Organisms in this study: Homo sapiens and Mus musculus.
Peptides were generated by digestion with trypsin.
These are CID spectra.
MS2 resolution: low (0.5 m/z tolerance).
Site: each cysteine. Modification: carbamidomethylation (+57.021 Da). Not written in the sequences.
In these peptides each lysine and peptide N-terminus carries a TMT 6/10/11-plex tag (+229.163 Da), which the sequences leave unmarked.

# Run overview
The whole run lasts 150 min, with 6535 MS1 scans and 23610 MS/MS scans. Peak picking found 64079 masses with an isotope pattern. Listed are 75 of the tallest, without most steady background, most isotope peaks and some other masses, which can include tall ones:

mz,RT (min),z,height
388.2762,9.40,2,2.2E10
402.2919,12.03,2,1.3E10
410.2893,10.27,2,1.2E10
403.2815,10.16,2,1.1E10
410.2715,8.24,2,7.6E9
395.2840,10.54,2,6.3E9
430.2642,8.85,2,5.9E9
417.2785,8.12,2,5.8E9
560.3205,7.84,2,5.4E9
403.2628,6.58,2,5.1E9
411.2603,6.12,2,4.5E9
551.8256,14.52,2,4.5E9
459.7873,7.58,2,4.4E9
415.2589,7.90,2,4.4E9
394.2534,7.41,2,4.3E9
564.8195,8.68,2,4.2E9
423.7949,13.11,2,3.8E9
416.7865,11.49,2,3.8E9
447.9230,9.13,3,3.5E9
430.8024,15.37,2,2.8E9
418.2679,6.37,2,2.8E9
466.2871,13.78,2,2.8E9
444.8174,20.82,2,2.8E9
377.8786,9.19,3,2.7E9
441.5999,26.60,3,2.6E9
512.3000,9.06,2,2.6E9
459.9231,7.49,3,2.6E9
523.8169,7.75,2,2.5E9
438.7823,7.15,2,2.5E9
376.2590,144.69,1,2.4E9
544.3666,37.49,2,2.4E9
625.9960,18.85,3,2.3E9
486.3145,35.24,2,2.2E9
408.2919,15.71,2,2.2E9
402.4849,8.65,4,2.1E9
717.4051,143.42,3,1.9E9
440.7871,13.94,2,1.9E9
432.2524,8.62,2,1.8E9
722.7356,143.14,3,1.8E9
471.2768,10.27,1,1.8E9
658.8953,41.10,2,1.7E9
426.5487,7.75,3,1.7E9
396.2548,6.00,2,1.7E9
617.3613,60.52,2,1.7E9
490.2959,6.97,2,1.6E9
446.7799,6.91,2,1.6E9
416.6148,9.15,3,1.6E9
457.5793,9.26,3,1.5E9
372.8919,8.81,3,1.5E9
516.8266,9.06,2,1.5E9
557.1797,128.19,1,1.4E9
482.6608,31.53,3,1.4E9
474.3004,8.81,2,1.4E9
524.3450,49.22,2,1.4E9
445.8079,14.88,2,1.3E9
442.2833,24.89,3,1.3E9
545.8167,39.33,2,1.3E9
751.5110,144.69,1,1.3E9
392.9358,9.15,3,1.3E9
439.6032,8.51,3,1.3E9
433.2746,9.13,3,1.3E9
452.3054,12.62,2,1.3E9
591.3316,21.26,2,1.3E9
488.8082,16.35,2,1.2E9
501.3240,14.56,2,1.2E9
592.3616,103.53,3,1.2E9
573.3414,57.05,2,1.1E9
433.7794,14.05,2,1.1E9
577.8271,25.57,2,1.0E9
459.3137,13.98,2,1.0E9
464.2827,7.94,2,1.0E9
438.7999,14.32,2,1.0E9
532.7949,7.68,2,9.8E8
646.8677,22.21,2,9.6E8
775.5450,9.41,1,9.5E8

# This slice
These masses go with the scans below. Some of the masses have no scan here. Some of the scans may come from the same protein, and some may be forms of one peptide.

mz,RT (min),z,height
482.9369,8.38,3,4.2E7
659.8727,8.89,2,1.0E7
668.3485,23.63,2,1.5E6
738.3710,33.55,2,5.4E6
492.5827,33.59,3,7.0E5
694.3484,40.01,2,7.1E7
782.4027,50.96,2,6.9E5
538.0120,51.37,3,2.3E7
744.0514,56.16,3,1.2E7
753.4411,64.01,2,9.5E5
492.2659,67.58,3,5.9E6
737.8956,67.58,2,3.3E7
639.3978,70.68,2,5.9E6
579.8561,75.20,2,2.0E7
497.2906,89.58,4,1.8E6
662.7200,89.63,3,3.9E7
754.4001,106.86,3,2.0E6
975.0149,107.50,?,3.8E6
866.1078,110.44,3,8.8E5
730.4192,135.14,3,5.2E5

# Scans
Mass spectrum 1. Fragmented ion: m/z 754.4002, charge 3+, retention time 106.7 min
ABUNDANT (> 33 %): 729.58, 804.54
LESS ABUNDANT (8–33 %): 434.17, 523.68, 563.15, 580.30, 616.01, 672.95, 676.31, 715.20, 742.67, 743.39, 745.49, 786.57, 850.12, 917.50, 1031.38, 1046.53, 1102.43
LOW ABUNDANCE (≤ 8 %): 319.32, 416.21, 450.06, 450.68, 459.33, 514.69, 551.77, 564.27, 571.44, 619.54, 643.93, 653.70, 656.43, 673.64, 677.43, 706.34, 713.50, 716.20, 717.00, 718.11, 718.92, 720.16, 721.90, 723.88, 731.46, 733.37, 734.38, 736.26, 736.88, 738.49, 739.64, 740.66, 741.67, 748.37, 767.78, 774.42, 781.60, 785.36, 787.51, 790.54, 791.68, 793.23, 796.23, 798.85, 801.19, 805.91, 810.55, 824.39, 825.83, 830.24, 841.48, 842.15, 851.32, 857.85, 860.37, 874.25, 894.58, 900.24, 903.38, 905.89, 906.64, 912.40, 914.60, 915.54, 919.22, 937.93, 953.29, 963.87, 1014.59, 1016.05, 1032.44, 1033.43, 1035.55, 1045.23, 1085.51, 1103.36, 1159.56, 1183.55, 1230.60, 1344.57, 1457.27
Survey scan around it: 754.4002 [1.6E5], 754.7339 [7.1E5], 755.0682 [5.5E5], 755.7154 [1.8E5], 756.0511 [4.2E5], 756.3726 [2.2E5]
What each peak is:
y4	434.17
y5 +E	563.15
y6 +I	676.31
y9 +NIQ	1031.38
y10 +A	1102.43
y10^2+	551.77
b8	1046.53
b8^2+	523.68
b9 +I	1159.56
b9^2+	580.30
b10 +A	1230.60
b10^2+	616.01
b14^2+	850.12
y12^2+ or b11^2+	672.95
y13^2+ or b12^2+	729.58
b6-18 or y7-18	786.57
y7 or b6	804.54
y8 or b7	917.50
y5 isotope	564.27
y6 isotope	677.43
y9 isotope	1032.44
y10 isotope	1103.36
Rank 1: LSSEGTLEIANIQIEDSGR - high, 98%

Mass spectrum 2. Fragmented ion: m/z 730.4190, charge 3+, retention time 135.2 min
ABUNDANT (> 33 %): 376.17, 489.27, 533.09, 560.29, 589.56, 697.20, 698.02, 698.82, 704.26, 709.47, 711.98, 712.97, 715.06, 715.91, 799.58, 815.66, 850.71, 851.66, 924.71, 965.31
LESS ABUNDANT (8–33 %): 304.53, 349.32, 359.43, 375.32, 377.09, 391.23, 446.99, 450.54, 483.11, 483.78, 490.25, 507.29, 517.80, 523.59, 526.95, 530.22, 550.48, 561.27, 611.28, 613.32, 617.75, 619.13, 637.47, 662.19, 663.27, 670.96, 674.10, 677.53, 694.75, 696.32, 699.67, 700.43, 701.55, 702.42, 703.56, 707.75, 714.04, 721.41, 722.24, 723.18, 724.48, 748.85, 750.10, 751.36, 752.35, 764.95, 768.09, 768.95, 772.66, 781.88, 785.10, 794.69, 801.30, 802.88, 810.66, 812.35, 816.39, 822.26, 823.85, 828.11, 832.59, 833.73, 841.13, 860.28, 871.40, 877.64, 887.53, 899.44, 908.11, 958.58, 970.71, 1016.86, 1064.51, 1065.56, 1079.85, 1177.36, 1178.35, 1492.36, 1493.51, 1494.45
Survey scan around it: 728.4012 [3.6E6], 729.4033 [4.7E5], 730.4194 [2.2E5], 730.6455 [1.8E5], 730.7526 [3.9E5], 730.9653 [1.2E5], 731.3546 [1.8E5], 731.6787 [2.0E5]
What each peak is:
y1 +K	376.17
y2 +L	489.27
y3 +A	560.29
y4^2+ +H	349.32
y6 +MA	899.44
y9^2+ +VLL	613.32
y10^2+ +E	677.53
b7	965.31
b8 +V	1064.51
b9^2+ +L	589.56
b13^2+	815.66
b14^2+ +A	850.71
y13^3+ or b8^2+	533.09
y5-17 or a5	751.36
prec-18^3+	724.48
y1 isotope	377.09
y2 isotope	490.25
y3 isotope	561.27
Rank 1: IYSGEGEVLLMAHALK - high, 99%

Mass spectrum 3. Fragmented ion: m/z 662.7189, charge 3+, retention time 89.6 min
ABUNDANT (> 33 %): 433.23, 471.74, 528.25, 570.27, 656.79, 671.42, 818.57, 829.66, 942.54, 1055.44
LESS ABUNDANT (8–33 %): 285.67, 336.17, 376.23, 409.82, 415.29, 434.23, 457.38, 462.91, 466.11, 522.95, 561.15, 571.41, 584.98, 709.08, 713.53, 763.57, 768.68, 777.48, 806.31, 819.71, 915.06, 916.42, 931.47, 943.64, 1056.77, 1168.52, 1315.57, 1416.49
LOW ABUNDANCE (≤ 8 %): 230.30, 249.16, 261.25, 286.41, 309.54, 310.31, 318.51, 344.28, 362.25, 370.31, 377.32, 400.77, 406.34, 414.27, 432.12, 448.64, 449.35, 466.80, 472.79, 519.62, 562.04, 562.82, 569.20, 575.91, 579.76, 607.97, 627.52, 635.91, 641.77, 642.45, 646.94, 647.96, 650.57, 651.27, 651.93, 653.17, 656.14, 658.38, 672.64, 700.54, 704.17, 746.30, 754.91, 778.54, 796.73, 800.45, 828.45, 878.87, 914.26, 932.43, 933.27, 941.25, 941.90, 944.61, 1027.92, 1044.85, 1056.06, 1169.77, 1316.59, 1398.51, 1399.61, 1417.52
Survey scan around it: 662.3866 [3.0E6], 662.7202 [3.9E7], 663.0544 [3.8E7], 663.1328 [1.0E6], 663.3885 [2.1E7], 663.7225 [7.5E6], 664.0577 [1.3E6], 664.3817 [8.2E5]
What each peak is:
y1 +K	376.23
y2 +G	433.23
y3 +H	570.27
y3^2+	285.67
y4 +T	671.42
y4^2+	336.17
y5 +F	818.57
y5^2+	409.82
y6 +L	931.47
y6^2+	466.11
y7^2+ +I	522.95
y11^2+	713.53
y13^2+ +TE	828.45
b2 +TT	432.12
b3 +E	561.15
b7	942.54
b7^2+	471.74
b8 +I	1055.44
b8^2+	528.25
b9 +L	1168.52
b9^2+	584.98
b10 +F	1315.57
b11 +T	1416.49
b11^2+	709.08
b12^2+ +H	777.48
b13^2+ +G	806.31
y5-18	800.45
b7-18^2+	462.91
b9-18^2+	575.91
y2-18 or b6^2+	415.29
prec-18^3+	656.79
y1 isotope	377.32
y2 isotope	434.23
b3 isotope	562.04
y3 isotope	571.41
y5 isotope	819.71
y6 isotope	932.43
b7 isotope	943.64
b10 isotope	1316.59
b11 isotope	1417.52
Rank 1: TTEPNGLILFTHGK - high, 99%

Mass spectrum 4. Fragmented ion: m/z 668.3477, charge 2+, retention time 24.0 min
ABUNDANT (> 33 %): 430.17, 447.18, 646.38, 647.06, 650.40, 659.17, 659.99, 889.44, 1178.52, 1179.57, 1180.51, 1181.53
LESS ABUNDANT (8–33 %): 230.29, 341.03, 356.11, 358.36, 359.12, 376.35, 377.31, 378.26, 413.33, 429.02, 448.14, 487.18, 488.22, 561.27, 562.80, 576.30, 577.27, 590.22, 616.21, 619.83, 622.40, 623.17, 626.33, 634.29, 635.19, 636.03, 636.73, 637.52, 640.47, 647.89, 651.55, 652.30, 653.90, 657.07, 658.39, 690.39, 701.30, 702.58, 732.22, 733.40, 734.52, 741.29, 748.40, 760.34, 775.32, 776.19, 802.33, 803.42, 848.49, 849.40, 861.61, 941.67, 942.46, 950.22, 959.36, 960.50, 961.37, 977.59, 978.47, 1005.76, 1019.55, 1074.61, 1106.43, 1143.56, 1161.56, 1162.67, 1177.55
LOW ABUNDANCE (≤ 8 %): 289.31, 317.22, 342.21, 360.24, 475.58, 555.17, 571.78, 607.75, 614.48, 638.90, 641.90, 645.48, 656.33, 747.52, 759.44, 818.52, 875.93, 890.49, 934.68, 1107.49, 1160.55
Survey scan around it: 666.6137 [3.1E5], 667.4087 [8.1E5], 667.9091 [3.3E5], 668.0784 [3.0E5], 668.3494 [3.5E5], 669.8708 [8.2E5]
What each peak is:
y3 +NSR	376.35
y4 +A	447.18
y5 +E	576.30
y7 +CI	849.40
y9 +GL	1019.55
b1 +S	317.22
b3 +GL	487.18
b4 +C	647.06
b5 +I	760.34
b6 +E	889.44
b7 +A	960.50
b8 +N	1074.61
b9 +S	1161.56
y3-17	359.12
y4-17	430.17
b2-18	356.11
b9-18	1143.56
a1	289.31
prec-18^2+	659.17
y4 isotope	448.14
b4 isotope	647.89
b6 isotope	890.49
b7 isotope	961.37
b9 isotope	1162.67
Rank 1: SGLCIEANSR - high, 99%

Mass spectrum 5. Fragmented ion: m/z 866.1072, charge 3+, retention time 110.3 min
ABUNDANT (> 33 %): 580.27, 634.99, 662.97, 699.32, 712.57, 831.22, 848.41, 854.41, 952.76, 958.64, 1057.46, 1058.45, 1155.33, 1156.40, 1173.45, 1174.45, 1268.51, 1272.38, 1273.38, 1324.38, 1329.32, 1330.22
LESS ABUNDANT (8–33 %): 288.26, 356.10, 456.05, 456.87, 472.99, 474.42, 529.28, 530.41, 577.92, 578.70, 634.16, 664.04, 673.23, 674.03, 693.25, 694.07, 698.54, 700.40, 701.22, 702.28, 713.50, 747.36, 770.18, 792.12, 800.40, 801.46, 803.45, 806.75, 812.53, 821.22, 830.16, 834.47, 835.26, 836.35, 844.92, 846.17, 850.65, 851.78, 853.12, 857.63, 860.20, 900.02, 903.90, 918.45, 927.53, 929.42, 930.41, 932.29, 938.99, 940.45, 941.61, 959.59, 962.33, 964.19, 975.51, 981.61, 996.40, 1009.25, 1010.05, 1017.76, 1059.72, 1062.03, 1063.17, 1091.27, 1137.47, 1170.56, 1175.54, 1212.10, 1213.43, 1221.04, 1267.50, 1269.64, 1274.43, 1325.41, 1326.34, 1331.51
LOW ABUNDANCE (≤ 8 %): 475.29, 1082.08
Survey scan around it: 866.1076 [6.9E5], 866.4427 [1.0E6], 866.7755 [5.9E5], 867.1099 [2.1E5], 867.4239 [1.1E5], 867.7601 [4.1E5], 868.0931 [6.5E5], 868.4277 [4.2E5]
What each peak is:
y2 +LR	288.26
y4 +YE	580.27
y5 +I	693.25
y7 +QH	958.64
y8 +V	1057.46
y9 +I	1170.56
y10 +P	1267.50
y11^2+ +G	662.97
y12^2+ +V	712.57
y14^2+ +ED	834.47
b4	699.32
b5 +T	800.40
b6 +E	929.42
b7 +E	1058.45
b8 +D	1173.45
b9 +V	1272.38
b15^2+	952.76
b16^2+ +I	1009.25
b19^2+ +YEL	1212.10
y13^2+ or b12^2+	770.18
y7-18 or y16-18^2+	940.45
b18^2+ or b8-18	1155.33
prec-18^3+	860.20
b4 isotope	700.40
b5 isotope	801.46
b6 isotope	930.41
y7 isotope	959.59
b8 isotope	1174.45
Rank 1: ENPETEEDVGPIVQHIYELR - high, 99%

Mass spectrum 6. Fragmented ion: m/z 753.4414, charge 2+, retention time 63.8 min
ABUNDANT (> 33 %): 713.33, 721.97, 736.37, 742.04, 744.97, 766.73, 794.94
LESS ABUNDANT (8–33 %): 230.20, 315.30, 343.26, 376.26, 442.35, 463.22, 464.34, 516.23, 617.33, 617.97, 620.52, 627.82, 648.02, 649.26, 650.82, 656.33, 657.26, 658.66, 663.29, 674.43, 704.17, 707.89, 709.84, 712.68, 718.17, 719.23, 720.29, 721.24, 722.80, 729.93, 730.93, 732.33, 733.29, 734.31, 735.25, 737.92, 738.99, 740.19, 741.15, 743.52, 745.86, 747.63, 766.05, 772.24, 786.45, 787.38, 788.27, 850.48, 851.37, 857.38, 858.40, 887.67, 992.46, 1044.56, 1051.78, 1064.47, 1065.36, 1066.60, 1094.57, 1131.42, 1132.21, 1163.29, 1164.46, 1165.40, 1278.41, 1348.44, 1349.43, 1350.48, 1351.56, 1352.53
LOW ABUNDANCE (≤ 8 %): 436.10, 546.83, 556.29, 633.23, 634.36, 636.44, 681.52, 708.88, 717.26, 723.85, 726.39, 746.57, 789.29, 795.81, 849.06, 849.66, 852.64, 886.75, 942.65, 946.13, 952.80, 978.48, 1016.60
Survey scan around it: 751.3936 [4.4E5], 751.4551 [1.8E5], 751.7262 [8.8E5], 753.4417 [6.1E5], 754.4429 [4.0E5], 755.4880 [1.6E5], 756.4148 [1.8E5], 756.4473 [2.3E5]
What each peak is:
y1 +K	376.26
y2 +S	463.22
y3 +W	649.26
y4 +A	720.29
y7 +SQE	1064.47
b1 +L	343.26
b2 +V	442.35
b5 +SQE	786.45
a1	315.30
Rank 1: LVSQEAWSK - fairly high, 90%

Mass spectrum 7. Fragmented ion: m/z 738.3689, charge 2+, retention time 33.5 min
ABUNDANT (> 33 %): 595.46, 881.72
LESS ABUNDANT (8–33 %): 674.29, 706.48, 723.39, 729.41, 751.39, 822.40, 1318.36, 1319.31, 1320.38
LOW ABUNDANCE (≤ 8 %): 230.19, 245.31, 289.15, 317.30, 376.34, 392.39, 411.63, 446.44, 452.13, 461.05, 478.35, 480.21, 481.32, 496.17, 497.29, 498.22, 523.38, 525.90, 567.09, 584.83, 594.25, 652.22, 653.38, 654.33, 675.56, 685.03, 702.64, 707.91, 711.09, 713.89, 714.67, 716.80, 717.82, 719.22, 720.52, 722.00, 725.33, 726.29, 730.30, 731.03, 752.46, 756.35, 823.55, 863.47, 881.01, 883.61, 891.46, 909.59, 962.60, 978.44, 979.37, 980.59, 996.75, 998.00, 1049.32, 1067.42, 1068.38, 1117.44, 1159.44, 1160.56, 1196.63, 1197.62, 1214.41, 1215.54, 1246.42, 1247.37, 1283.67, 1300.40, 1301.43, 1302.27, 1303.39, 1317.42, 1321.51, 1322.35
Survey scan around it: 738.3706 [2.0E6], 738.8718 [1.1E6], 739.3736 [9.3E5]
What each peak is:
y6	654.33
y7 +A	725.33
y9 +GV	881.72
y11 +YD	1159.44
b1 +S	317.30
b2 +Y	480.21
b3 +D	595.46
b4 +G	652.22
b5 +V	751.39
b6 +A	822.40
b7 +S	909.59
b8 +A	980.59
b9 +S	1067.42
b11 +FS	1301.43
y9-18	863.47
b8-18	962.60
b10-18	1196.63
a5	723.39
prec-18^2+	729.41
b4 isotope	653.38
y7 isotope	726.29
b5 isotope	752.46
b6 isotope	823.55
b9 isotope	1068.38
y11 isotope	1160.56
b10-18 isotope	1197.62
b11 isotope	1302.27
Rank 1: SYDGVASASFSR - high, 99%

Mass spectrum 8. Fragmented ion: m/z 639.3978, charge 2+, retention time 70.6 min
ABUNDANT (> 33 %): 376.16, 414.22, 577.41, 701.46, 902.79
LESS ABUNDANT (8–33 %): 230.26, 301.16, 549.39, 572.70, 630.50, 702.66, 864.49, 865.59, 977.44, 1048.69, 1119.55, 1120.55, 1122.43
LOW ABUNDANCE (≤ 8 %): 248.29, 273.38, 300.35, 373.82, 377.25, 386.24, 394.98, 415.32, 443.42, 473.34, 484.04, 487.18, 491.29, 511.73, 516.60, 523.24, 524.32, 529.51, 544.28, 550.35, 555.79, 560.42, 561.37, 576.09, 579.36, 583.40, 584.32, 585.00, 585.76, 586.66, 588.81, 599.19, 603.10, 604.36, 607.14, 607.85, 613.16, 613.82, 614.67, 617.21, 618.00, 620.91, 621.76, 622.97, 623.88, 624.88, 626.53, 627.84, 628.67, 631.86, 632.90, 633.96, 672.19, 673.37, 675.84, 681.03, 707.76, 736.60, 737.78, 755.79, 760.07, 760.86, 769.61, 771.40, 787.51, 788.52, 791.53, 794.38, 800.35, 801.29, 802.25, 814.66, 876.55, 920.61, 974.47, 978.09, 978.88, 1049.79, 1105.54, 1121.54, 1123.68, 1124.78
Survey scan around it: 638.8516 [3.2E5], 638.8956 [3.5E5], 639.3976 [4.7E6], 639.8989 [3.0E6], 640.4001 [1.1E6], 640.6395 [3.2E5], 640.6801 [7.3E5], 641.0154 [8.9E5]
What each peak is:
y1 +K	376.16
y2 +D	491.29
y3 +L	604.36
y4 +P	701.46
y5 +Y	864.49
y6 +L	977.44
b1 +A	301.16
b2 +L	414.22
b3 +Y	577.41
b5 +PL	787.51
b6 +D	902.79
y2-18	473.34
a2	386.24
a3	549.39
prec-18^2+	630.50
y1 isotope	377.25
b2 isotope	415.32
y4 isotope	702.66
y5 isotope	865.59
Rank 1: ALYPLDK - high, 98%

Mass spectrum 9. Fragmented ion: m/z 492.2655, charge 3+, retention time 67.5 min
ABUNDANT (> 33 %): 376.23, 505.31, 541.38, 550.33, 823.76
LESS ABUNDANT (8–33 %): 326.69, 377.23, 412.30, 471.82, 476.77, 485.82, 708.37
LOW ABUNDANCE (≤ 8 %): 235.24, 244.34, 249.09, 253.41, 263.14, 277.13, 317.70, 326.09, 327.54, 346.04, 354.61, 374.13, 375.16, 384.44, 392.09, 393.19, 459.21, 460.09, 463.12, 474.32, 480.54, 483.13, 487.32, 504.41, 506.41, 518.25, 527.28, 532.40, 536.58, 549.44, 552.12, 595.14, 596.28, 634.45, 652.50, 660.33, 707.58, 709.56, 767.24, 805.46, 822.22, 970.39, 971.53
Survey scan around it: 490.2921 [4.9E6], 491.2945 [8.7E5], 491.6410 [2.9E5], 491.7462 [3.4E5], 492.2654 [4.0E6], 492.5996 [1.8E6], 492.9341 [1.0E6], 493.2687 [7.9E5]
What each peak is:
y1 +K	376.23
y2 +E	505.31
y3 +F	652.50
y3^2+	326.69
y4^2+ +D	384.44
b3 +YSD	595.14
b4 +L	708.37
b4^2+	354.61
b5^2+ +D	412.30
b6 +F	970.39
b6^2+	485.82
b7^2+ +E	550.33
y2-18	487.32
b5-18	805.46
b6-18^2+	476.77
b7-18^2+ or y7^2+	541.38
y1 isotope	377.23
y2 isotope	506.41
b3 isotope	596.28
b4 isotope	709.56
b6 isotope	971.53
Rank 1: YSDLDFEK - high, 99%

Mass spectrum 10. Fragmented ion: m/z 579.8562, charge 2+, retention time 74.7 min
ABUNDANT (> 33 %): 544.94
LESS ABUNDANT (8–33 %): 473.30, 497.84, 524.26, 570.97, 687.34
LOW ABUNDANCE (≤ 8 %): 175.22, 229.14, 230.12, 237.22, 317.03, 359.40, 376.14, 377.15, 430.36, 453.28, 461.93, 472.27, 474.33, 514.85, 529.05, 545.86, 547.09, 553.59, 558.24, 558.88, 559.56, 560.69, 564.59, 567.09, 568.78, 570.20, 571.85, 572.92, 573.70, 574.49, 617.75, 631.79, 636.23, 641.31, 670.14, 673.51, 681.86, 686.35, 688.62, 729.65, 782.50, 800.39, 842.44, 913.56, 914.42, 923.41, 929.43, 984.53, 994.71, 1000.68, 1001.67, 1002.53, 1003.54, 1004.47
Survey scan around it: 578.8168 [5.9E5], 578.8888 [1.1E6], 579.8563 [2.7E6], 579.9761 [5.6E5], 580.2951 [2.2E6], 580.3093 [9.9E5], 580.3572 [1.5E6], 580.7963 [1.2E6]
What each peak is:
y4	472.27
y7 +LQE	842.44
b3 +SLQ	558.24
b4 +E	687.34
b5 +L	800.39
b6 +L	913.56
b7 +A	984.53
prec-18^2+	570.97
b6 isotope	914.42
Rank 1: SLQELLAR - high, 98%

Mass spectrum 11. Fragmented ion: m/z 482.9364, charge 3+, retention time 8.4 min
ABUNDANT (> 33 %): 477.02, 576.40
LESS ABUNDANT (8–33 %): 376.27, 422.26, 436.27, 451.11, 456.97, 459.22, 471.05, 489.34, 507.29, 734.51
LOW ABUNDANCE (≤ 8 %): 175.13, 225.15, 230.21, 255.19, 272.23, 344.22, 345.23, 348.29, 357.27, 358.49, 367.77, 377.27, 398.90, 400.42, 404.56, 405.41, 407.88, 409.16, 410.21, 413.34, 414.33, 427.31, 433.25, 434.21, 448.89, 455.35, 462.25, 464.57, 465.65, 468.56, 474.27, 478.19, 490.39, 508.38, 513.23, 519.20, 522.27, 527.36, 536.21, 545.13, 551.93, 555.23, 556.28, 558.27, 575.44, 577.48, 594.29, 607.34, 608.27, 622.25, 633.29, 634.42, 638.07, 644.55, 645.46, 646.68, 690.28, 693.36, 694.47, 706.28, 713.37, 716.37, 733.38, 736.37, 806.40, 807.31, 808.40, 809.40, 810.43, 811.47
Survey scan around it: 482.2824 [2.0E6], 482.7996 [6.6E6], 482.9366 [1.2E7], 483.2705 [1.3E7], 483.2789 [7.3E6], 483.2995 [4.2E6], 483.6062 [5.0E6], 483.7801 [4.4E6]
What each peak is:
y1 +K	376.27
y2 +L	489.34
y3 +S	576.40
y4^2+ +H	357.27
y8^2+	551.93
b1 +D	345.23
b4 +SSN	633.29
b5 +T	734.51
b6^2+ +H	436.27
b5-18	716.37
b7-18^2+ or b7-17^2+	471.05
prec-18^3+	477.02
y1 isotope	377.27
y2 isotope	490.39
y3 isotope	577.48
b4 isotope	634.42
Rank 1: DSSNTHSLK - high, 99%

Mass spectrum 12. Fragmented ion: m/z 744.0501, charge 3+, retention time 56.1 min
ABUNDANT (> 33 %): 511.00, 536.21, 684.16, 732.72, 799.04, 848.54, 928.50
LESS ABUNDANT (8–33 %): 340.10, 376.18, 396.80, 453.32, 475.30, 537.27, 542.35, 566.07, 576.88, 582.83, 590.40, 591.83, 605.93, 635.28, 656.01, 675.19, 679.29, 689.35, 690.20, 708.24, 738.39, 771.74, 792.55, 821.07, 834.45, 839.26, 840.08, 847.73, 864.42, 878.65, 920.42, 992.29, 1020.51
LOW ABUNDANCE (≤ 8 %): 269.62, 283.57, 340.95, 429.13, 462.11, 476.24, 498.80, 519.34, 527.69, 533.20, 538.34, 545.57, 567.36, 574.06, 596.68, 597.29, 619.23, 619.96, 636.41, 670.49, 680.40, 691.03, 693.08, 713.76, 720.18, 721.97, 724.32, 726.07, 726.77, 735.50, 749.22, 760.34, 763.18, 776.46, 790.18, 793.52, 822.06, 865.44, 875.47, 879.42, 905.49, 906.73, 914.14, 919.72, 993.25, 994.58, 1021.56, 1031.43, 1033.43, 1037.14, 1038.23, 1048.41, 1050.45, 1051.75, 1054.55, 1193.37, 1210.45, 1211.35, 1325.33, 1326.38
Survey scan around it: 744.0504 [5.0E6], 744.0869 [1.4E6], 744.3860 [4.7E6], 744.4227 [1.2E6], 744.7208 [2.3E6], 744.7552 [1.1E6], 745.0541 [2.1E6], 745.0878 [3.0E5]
What each peak is:
y1 +K	376.18
y2 +C	536.21
y3 +V	635.28
y4 +N	749.22
y5 +D	864.42
y7 +GE	1050.45
y8 +C	1210.45
y8^2+	605.93
y11^2+ +LLD	776.46
b2 +QA	429.13
b3 +H	566.07
b4 +I	679.29
b4^2+	340.10
b5 +L	792.55
b5^2+	396.80
b6 +L	905.49
b6^2+	453.32
b7 +D	1020.51
b7^2+	511.00
b10^2+ +CGE	684.16
b13^2+ +DNV	847.73
b11-18^2+ or b11-17^2+	732.72
y2 isotope	537.27
y3 isotope	636.41
b4 isotope	680.40
b5 isotope	793.52
y5 isotope	865.44
b7 isotope	1021.56
Rank 1: QAHILLDCGEDNVCK - high, 99%

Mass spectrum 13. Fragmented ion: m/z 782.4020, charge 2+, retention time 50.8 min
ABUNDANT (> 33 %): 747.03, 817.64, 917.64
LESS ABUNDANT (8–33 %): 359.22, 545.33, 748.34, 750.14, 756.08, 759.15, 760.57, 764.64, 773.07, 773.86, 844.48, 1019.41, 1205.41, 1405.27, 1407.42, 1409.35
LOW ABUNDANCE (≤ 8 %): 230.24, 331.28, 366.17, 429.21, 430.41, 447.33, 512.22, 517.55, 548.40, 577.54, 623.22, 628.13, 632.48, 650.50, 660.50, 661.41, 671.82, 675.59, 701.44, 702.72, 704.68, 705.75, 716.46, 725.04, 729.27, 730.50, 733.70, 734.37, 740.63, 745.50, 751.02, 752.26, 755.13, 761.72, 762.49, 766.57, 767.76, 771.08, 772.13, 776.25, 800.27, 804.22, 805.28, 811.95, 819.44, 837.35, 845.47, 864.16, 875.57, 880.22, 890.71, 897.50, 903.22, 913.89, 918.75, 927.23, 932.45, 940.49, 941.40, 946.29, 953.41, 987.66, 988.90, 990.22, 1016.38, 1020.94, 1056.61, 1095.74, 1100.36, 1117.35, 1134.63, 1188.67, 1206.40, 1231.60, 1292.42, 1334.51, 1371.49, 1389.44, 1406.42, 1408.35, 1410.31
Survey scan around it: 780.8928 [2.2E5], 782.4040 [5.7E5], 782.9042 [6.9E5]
What each peak is:
y7	760.57
y8 +G	817.64
y9 +D	932.45
y10 +S	1019.41
y11 +W	1205.41
b1 +E	359.22
b2 +W	545.33
b4 +SD	747.03
b5 +G	804.22
b6 +V	903.22
b7 +L	1016.38
b8 +T	1117.35
b9 +N	1231.60
b11 +SA	1389.44
y4-18	429.21
y8-17	800.27
b4-18	729.27
b11-18	1371.49
a5	776.25
prec-18^2+	773.07
y7 isotope	761.72
y11 isotope	1206.40
Rank 1: EWSDGVLTNSAR - high, 99%

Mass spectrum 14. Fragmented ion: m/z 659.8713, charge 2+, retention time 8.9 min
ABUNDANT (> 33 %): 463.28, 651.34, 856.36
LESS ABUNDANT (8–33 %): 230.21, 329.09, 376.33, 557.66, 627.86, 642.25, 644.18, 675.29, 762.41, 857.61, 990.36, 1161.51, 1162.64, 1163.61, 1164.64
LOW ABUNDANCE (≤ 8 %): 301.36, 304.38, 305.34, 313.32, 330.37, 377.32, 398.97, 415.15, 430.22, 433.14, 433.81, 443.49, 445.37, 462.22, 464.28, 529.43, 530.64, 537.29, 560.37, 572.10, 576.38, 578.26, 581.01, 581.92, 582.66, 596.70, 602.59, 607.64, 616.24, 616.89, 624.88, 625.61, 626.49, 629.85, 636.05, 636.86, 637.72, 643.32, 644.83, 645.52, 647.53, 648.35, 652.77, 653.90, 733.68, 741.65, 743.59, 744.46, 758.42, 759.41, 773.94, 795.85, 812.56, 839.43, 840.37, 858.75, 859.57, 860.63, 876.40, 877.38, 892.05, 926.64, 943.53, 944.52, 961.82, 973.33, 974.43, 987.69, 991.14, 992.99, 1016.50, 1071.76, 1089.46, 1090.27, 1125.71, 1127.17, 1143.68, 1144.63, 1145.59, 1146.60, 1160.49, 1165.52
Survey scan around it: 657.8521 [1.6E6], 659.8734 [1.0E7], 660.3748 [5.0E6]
What each peak is:
y1 +K	376.33
y2 +S	463.28
y4 +PD	675.29
y5 +S	762.41
y6 +N	876.40
y7 +N	990.36
b1 +V	329.09
b4 +NNS	644.18
b6 +PD	856.36
b7 +S	943.53
y3-18	560.37
b6-17	839.43
a1	301.36
a3	529.43
y1 isotope	377.32
y2 isotope	464.28
b6-17 isotope	840.37
y6 isotope	877.38
b7 isotope	944.52
Rank 1: VNNSPDSK - high, 99%

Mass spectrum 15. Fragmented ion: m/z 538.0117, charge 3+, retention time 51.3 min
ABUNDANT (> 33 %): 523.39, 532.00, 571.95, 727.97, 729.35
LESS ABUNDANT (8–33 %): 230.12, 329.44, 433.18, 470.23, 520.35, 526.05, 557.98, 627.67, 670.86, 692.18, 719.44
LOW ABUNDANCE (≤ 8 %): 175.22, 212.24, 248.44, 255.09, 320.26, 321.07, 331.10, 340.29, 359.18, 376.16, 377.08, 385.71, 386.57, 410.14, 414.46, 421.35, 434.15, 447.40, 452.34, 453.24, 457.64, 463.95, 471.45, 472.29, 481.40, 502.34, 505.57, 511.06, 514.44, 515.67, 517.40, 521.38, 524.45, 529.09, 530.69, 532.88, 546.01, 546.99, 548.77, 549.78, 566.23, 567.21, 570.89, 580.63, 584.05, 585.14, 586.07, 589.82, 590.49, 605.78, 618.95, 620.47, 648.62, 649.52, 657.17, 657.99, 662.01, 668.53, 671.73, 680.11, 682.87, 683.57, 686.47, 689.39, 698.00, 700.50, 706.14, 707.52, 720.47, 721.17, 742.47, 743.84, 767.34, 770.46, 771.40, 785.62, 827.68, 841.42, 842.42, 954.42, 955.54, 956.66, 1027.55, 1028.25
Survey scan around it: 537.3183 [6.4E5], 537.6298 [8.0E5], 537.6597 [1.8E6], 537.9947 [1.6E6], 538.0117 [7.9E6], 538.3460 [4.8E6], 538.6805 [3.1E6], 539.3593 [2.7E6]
What each peak is:
y1 +R	175.22
y4 +PTP	470.23
y5^2+ +K	414.46
y6^2+ +V	463.95
y7^2+ +T	514.44
y8^2+ +I	570.89
y9^2+ +I	627.67
b1 +E	359.18
b2 +I	472.29
b4 +IT	686.47
b6^2+ +VK	571.95
b8^2+ +PT	670.86
b9^2+ +P	719.44
prec-18^3+	532.00
Rank 1: EIITVKPTPR - high, 99%

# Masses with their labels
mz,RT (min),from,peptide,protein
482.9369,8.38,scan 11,DSSNTHSLK,Nrxn3
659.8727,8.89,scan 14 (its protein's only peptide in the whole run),VNNSPDSK,Ift140 (rests on one peptide)
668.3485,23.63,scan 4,SGLCIEANSR,Dync2h1
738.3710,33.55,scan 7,SYDGVASASFSR,Trhde
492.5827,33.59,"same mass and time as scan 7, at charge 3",SYDGVASASFSR,Trhde
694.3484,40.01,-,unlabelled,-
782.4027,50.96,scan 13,EWSDGVLTNSAR,Dync2h1
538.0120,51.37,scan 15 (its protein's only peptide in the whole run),EIITVKPTPR,Map9 (rests on one peptide)
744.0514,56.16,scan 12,QAHILLDCGEDNVCK,Itgav
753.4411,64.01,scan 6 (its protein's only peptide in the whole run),LVSQEAWSK,Usp48 (rests on one peptide)
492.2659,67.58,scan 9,YSDLDFEK,Adgrb2 (or a close relative)
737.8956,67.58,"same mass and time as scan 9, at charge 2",YSDLDFEK,Adgrb2 (or a close relative)
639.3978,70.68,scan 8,ALYPLDK,Trhde
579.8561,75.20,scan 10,SLQELLAR,Adgrb2
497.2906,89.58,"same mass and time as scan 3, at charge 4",TTEPNGLILFTHGK,Nrxn3
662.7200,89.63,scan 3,TTEPNGLILFTHGK,Nrxn3
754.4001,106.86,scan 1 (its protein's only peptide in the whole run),LSSEGTLEIANIQIEDSGR,Lrrn1 (rests on one peptide)
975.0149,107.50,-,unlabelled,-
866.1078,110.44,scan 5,ENPETEEDVGPIVQHIYELR,Itgav
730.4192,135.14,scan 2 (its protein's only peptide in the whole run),IYSGEGEVLLMAHALK,Sh2d5 (rests on one peptide)

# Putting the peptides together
- Scans 3 and 11: 2 peptides of Neurexin-3 (Nrxn3, Q6P9K9). These scans cover residues 477-490 and 962-970 of its 1571 residues.
- Scans 4 and 13: 2 peptides of Cytoplasmic dynein 2 heavy chain 1 (Dync2h1, Q45VK7). These scans cover residues 551-560 and 2028-2039 of its 4306 residues.
- Scans 5 and 12: 2 peptides of Integrin alpha-V (Itgav, P43406). These scans cover residues 619-633 and 794-813 of its 1044 residues.
- Scans 7 and 8: 2 peptides of Thyrotropin-releasing hormone-degrading ectoenzyme (Trhde, Q8K093). These scans cover residues 802-808 and 1026-1037 of its 1066 residues.
- Scans 9 and 10: 2 peptides of Adhesion G protein-coupled receptor B2 (Adgrb2, Q8CGM1). These scans cover residues 612-619 and 1460-1467 of its 1561 residues. 1 of the peptides could also come from a close relative.